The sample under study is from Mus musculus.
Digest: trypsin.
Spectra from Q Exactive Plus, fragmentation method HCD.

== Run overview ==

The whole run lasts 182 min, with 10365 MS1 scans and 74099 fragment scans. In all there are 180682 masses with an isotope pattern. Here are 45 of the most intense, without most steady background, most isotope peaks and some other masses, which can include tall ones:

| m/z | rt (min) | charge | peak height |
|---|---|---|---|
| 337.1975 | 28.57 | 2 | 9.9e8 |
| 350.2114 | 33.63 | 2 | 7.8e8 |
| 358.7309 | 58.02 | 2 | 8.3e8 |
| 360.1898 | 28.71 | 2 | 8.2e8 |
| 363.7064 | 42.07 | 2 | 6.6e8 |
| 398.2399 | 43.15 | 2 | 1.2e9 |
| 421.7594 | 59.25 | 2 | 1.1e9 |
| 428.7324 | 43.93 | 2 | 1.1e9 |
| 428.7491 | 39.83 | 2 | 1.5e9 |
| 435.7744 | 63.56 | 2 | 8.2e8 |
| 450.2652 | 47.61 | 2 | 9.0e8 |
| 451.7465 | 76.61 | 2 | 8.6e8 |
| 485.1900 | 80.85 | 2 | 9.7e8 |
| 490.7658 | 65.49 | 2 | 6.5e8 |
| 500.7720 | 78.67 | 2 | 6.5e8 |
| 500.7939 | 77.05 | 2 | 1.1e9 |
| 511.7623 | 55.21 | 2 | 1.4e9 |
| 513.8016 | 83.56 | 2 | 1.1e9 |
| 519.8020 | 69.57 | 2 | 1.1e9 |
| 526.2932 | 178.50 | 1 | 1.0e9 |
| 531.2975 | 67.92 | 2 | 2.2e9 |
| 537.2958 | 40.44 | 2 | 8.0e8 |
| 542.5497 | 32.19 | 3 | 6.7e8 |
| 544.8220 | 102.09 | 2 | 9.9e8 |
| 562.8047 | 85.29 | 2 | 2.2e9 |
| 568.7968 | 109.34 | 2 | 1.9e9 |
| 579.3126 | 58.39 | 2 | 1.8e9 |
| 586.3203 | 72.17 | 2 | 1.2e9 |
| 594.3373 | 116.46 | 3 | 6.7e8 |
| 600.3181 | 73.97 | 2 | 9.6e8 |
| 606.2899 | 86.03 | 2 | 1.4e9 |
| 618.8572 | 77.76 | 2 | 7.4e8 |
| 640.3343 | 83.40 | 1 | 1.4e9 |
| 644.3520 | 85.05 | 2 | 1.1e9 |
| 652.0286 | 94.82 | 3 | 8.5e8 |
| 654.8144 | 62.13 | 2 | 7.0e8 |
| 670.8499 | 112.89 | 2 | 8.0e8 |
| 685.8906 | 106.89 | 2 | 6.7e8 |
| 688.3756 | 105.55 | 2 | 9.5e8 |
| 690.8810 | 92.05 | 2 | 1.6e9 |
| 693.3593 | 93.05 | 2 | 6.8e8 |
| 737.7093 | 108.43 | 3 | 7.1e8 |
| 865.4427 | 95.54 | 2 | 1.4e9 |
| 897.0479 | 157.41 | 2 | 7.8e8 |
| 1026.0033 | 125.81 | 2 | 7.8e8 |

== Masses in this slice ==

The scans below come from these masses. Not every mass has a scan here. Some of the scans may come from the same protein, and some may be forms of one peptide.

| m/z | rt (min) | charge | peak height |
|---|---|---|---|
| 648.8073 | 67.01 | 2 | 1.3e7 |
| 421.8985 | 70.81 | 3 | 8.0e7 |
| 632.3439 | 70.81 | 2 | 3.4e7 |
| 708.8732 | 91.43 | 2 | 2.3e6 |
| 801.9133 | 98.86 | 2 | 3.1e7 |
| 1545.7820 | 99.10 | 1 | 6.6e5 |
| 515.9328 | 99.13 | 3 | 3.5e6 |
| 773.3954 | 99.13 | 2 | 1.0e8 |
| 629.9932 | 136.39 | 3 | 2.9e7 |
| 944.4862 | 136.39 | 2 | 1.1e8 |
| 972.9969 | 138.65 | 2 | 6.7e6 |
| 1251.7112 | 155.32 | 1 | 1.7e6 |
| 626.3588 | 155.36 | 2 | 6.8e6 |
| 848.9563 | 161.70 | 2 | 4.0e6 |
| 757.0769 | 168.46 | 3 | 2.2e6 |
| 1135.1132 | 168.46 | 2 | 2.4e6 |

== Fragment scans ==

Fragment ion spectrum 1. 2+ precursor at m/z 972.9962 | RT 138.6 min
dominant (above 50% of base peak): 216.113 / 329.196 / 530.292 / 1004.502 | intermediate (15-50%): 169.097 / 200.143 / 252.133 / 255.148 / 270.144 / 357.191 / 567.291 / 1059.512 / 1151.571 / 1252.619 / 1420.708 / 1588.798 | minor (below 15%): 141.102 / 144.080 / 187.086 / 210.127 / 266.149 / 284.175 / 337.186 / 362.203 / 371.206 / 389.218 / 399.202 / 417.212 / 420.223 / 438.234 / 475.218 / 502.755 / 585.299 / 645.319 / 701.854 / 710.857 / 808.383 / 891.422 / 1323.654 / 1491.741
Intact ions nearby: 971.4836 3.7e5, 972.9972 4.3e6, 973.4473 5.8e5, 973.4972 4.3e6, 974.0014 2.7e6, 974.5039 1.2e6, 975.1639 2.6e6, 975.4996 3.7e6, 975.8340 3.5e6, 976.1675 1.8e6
Putative peptide: [Carbamidomethyl]-WLPAPATFPVYDPASGAK, probability 0.60
Protein: Succinate-semialdehyde dehydrogenase, mitochondrial (Aldh5a1, Q8BWF0), if the peptide is right
Identified fragments: 141.102 [internal-PA-CO] | 169.097 [internal-PA] | 216.113 [a1+] | 252.133 [internal-PAT-H2O] | 266.149 [internal-PAP] | 270.144 [internal-PAT] | 329.196 [a2+] | 337.186 [internal-PAPA] | 357.191 [b2+] | 362.203 [y4+] | 417.212 [internal-PATF] | 438.234 [internal-PAPAT] | 475.218 [internal-PVYD] | 502.755 [y10++] | 530.292 [y6+] | 585.299 [internal-PAPATF] | 645.319 [y7+] | 701.854 [y14-H2O++] | 710.857 [y14++] | 808.383 [y8+] | 1004.502 [y10+] | 1151.571 [y11+] | 1252.619 [y12+] | 1323.654 [y13+] | 1420.708 [y14+] | 1491.741 [y15+] | 1588.798 [y16+]

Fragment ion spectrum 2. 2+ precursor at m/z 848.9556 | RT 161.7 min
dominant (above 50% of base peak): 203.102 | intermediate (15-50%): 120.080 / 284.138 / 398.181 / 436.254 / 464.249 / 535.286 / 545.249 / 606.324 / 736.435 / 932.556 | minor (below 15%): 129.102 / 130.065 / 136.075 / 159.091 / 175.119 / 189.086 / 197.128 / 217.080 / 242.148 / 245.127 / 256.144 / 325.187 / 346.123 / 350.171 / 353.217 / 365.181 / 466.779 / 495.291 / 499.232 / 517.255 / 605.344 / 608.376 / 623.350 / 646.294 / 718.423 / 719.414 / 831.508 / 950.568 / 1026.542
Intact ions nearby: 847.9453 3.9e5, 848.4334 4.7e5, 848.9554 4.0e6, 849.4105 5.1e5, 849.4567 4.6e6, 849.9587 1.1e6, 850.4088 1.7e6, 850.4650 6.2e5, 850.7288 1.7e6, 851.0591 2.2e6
Putative peptide: QPVGVAAIITPWNFPS, probability 0.90
Protein: Succinate-semialdehyde dehydrogenase, mitochondrial (Aldh5a1, Q8BWF0)
Identified fragments: 120.080 [immonium F] | 159.091 [immonium W] | 197.128 [internal-PV] | 203.102 [y2+] | 242.148 [internal-VAA] | 245.127 [internal-FP] | 256.144 [internal-PW-CO] | 284.138 [internal-PW] | 325.187 [b3+] | 350.171 [y3+] | 353.217 [internal-PVGV] | 365.181 [b4-NH3+] | 398.181 [internal-PWN] | 464.249 [b5-NH3+] | 495.291 [internal-PVGVAA] | 499.232 [internal-TPWN] | 535.286 [b6-NH3+] | 545.249 [internal-PWNF] | 605.344 [b7-H2O+] | 606.324 [b7-NH3+] | 623.350 [b7+] | 718.423 [b8-H2O+] | 719.414 [b8-NH3+] | 736.435 [b8+] | 831.508 [b9-H2O+] | 932.556 [b10-H2O+] | 950.568 [b10+]

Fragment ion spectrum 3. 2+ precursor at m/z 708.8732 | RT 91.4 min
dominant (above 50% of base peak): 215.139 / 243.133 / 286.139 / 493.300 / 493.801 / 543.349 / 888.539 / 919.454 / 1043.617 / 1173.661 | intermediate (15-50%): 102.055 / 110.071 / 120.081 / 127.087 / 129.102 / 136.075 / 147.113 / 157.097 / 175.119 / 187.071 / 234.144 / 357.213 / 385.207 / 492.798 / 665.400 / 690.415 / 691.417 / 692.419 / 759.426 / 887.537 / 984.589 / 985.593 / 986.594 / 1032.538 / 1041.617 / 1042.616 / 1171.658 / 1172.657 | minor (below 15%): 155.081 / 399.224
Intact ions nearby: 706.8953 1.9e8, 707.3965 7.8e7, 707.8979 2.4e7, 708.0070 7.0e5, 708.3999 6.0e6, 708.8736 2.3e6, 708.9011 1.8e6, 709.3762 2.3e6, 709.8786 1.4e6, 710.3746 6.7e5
Putative peptide: VGEVLC[Carbamidomethyl]TDPLVSK, probability 0.99
Protein: Succinate-semialdehyde dehydrogenase, mitochondrial (Aldh5a1, Q8BWF0)
Identified fragments: 102.055 [immonium E] | 129.102 [a2+] | 147.113 [y1+] | 157.097 [b2+] | 234.144 [y2+] | 286.139 [b3+] | 357.213 [a4+] | 385.207 [b4+] | 399.224 [internal-GEVL] | 543.349 [y5+] | 759.426 [y7+] | 919.454 [y8+] | 1032.538 [y9+]

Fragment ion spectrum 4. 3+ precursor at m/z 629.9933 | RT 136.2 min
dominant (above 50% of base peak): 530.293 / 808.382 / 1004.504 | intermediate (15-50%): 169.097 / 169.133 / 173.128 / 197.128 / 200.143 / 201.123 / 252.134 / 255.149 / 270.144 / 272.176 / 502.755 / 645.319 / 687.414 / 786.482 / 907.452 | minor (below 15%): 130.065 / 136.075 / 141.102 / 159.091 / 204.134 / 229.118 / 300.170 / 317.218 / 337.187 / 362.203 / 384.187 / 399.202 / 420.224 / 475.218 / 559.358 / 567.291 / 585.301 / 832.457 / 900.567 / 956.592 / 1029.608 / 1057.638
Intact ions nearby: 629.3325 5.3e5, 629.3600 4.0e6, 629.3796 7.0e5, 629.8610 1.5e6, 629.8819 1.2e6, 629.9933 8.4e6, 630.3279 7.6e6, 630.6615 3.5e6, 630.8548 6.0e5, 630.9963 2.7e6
Putative peptide: WLPAPATFPVYDPASGAK, probability 0.90
Protein: Succinate-semialdehyde dehydrogenase, mitochondrial (Aldh5a1, Q8BWF0)
Identified fragments: 136.075 [immonium Y] | 141.102 [internal-PA-CO] | 159.091 [immonium W] | 169.097 [internal-PA] | 169.133 [internal-PV-CO] | 197.128 [internal-PV] | 201.123 [y2-NH3+] | 252.134 [internal-PAT-H2O] | 270.144 [internal-PAT] | 272.176 [a2+] | 300.170 [b2+] | 337.187 [internal-PAPA] | 362.203 [y4+] | 384.187 [internal-PASGA] | 475.218 [internal-PVYD] | 502.755 [y10++] | 530.293 [y6+] | 585.301 [internal-PAPATF] | 645.319 [y7+] | 808.382 [y8+] | 907.452 [y9+] | 1004.504 [y10+]

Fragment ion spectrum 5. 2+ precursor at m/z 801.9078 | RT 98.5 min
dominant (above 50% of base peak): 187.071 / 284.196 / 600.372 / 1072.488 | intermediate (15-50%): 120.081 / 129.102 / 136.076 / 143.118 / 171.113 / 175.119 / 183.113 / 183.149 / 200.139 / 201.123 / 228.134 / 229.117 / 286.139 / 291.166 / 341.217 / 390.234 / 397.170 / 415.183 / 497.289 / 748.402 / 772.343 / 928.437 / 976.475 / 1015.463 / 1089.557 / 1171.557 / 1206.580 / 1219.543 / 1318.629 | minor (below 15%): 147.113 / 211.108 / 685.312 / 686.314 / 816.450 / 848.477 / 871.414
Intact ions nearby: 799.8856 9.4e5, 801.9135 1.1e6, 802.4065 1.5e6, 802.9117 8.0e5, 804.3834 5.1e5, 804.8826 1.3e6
Putative peptide: unassigned

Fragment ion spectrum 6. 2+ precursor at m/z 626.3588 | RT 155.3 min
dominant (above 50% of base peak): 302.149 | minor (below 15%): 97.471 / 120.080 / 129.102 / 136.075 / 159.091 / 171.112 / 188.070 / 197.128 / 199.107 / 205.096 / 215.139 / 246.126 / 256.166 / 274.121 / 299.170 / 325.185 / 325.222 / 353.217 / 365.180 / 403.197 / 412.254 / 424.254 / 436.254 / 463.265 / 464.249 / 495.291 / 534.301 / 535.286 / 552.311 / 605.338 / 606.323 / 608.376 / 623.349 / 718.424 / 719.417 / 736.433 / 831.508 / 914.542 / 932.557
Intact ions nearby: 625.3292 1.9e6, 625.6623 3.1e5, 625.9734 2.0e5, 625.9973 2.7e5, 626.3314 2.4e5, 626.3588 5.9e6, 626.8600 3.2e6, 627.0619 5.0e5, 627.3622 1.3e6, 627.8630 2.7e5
Compared with scan 2, this peptide measures about 445.19 Da lighter. Recurring here: that scan's b3+, b7+ and b8+.
Putative peptide: QPVGVAAIITPW, probability 0.99
Protein: Succinate-semialdehyde dehydrogenase, mitochondrial (Aldh5a1, Q8BWF0)
Identified fragments: 159.091 [immonium W] | 171.112 [internal-VA] | 197.128 [internal-PV] | 199.107 [internal-TP] | 205.096 [y1+] | 215.139 [internal-IT] | 256.166 [internal-VGV] | 299.170 [internal-GVAA] | 302.149 [y2+] | 325.185 [b3+] | 353.217 [internal-PVGV] | 365.180 [b4-NH3+] | 403.197 [y3+] | 424.254 [internal-PVGVA] | 463.265 [b5-H2O+] | 464.249 [b5-NH3+] | 495.291 [internal-PVGVAA] | 534.301 [b6-H2O+] | 535.286 [b6-NH3+] | 552.311 [b6+] | 605.338 [b7-H2O+] | 606.323 [b7-NH3+] | 623.349 [b7+] | 718.424 [b8-H2O+] | 736.433 [b8+] | 831.508 [b9-H2O+] | 932.557 [b10-H2O+]

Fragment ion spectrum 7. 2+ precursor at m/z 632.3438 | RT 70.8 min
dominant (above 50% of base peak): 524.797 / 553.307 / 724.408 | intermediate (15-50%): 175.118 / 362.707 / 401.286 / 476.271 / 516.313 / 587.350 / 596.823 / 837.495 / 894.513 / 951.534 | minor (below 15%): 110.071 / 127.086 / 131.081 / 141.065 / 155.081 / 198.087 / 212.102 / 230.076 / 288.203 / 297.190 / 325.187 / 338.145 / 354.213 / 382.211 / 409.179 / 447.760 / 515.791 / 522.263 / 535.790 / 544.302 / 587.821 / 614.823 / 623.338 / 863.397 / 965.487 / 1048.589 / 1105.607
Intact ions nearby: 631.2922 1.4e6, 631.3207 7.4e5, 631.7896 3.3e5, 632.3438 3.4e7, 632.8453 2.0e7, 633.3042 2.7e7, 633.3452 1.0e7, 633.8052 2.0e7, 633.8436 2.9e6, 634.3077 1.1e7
Putative peptide: ASGPGGLHADLLR, probability 0.99
Protein: Succinate-semialdehyde dehydrogenase, mitochondrial (Aldh5a1, Q8BWF0)
Identified fragments: 110.071 [immonium H] | 127.086 [internal-GP-CO] | 131.081 [a2+] | 141.065 [b2-H2O+] | 155.081 [internal-GP] | 175.118 [y1+] | 198.087 [b3-H2O+] | 212.102 [internal-GPG] | 288.203 [y2+] | 325.187 [internal-PGGL] | 362.707 [y6++] | 401.286 [y3+] | 409.179 [b6-H2O+] | 447.760 [y8++] | 476.271 [y9++] | 515.791 [y10-H2O++] | 516.313 [y4+] | 522.263 [b7-H2O+] | 524.797 [y10++] | 544.302 [y11-H2O++] | 553.307 [y11++] | 587.350 [y5+] | 587.821 [y12-H2O++] | 596.823 [y12++] | 623.338 [precursor-H2O++] | 724.408 [y6+] | 837.495 [y7+] | 863.397 [b10+] | 894.513 [y8+] | 951.534 [y9+] | 1048.589 [y10+] | 1105.607 [y11+]

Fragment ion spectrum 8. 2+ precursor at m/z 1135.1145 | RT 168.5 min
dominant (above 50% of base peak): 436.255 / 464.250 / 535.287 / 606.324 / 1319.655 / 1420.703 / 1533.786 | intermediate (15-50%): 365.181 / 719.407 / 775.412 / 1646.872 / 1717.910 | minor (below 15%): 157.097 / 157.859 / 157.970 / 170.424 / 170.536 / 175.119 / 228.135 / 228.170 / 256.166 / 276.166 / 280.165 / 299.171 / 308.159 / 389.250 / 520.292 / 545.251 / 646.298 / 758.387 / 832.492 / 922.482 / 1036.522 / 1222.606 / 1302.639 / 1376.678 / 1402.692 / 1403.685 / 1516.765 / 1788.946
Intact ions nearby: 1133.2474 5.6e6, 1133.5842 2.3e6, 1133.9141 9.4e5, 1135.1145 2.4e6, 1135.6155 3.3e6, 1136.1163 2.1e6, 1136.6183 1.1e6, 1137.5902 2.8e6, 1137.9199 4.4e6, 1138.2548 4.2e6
Compared with scan 6, this peptide measures about 1017.51 Da heavier. Shifted by that mass: that scan's y1+ to 1222.606 (y10+ here), y2+ to 1319.655 (y11+ here), y3+ to 1420.703 (y12+ here).
Putative peptide: QPVGVAAIITPWNFPSAMITR, probability 0.99
Protein: Succinate-semialdehyde dehydrogenase, mitochondrial (Aldh5a1, Q8BWF0)
Identified fragments: 157.097 [internal-VG] | 175.119 [y1+] | 228.135 [internal-GVA] | 256.166 [internal-VGV] | 276.166 [y2+] | 299.171 [internal-GVAA] | 308.159 [b3-NH3+] | 365.181 [b4-NH3+] | 389.250 [y3+] | 464.250 [b5-NH3+] | 520.292 [y4+] | 535.287 [b6-NH3+] | 545.251 [internal-PWNF] | 606.324 [b7-NH3+] | 719.407 [b8-NH3+] | 758.387 [y7-NH3+] | 775.412 [y7+] | 832.492 [b9-NH3+] | 922.482 [y8+] | 1036.522 [y9+] | 1222.606 [y10+] | 1302.639 [y11-NH3+] | 1319.655 [y11+] | 1402.692 [y12-H2O+] | 1403.685 [y12-NH3+] | 1420.703 [y12+] | 1516.765 [y13-NH3+] | 1533.786 [y13+] | 1646.872 [y14+] | 1717.910 [y15+] | 1788.946 [y16+]

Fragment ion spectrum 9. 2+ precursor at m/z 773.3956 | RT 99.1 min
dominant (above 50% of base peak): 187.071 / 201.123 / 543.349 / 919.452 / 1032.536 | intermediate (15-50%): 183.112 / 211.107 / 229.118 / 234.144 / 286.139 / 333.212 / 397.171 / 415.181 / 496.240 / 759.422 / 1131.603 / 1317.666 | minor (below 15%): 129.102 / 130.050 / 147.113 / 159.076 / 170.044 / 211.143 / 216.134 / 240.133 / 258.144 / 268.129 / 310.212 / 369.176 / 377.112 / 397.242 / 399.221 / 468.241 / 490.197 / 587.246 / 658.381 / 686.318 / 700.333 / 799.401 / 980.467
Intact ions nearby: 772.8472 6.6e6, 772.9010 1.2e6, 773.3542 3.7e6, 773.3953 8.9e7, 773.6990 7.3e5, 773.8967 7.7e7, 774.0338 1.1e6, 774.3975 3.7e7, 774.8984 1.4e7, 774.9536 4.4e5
Against scan 3, this peptide measures about 129.04 Da heavier. Shared peaks include scan 3's y1+, y2+, y5+, y7+, y8+ and y9+. Shifted by that mass: that scan's b2+ to 286.139 (b3+ here), b3+ to 415.181 (b4+ here).
Putative peptide: EVGEVLC[Carbamidomethyl]TDPLVSK, probability 0.99
Protein: Succinate-semialdehyde dehydrogenase, mitochondrial (Aldh5a1, Q8BWF0)
Identified fragments: 129.102 [y1-H2O+] | 147.113 [y1+] | 159.076 [internal-GE-CO] | 187.071 [internal-GE] | 201.123 [a2+] | 211.107 [b2-H2O+] | 211.143 [internal-PL] | 216.134 [y2-H2O+] | 229.118 [b2+] | 234.144 [y2+] | 258.144 [a3+] | 268.129 [b3-H2O+] | 286.139 [b3+] | 310.212 [internal-PLV] | 333.212 [y3+] | 377.112 [internal-C[Carbamidomethyl]TD] | 397.171 [b4-H2O+] | 397.242 [internal-PLVS] | 399.221 [internal-GEVL] | 415.181 [b4+] | 490.197 [internal-LC[Carbamidomethyl]TD] | 496.240 [b5-H2O+] | 543.349 [y5+] | 658.381 [y6+] | 759.422 [y7+] | 919.452 [y8+] | 1032.536 [y9+] | 1131.603 [y10+] | 1317.666 [y12+]

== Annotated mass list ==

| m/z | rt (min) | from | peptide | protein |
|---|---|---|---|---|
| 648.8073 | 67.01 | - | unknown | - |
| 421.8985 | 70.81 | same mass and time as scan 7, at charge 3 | ASGPGGLHADLLR | Aldh5a1 |
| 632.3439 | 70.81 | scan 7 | ASGPGGLHADLLR | Aldh5a1 |
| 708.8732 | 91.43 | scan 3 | VGEVLC[Carbamidomethyl]TDPLVSK | Aldh5a1 |
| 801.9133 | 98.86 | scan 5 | unknown | - |
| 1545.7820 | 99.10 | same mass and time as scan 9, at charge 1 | EVGEVLC[Carbamidomethyl]TDPLVSK | Aldh5a1 |
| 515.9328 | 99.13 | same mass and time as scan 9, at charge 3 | EVGEVLC[Carbamidomethyl]TDPLVSK | Aldh5a1 |
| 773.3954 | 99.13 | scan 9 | EVGEVLC[Carbamidomethyl]TDPLVSK | Aldh5a1 |
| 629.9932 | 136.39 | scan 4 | WLPAPATFPVYDPASGAK | Aldh5a1 |
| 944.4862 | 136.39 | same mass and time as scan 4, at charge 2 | WLPAPATFPVYDPASGAK | Aldh5a1 |
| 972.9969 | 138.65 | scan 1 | [Carbamidomethyl]-WLPAPATFPVYDPASGAK (uncertain) | Aldh5a1, if the peptide is right |
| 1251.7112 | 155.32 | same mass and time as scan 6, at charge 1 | QPVGVAAIITPW | Aldh5a1 |
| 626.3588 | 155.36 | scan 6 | QPVGVAAIITPW | Aldh5a1 |
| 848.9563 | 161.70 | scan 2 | QPVGVAAIITPWNFPS | Aldh5a1 |
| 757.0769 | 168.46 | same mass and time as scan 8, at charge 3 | QPVGVAAIITPWNFPSAMITR | Aldh5a1 |
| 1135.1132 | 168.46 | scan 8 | QPVGVAAIITPWNFPSAMITR | Aldh5a1 |

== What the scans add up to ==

- Scans 2, 3, 4, 6, 7, 8 and 9: 7 peptides of Succinate-semialdehyde dehydrogenase, mitochondrial (Aldh5a1, Q8BWF0). These scans cover residues 36-48, 57-74, 181-201 and 254-267 of its 523 residues. Scan 1 may belong here too.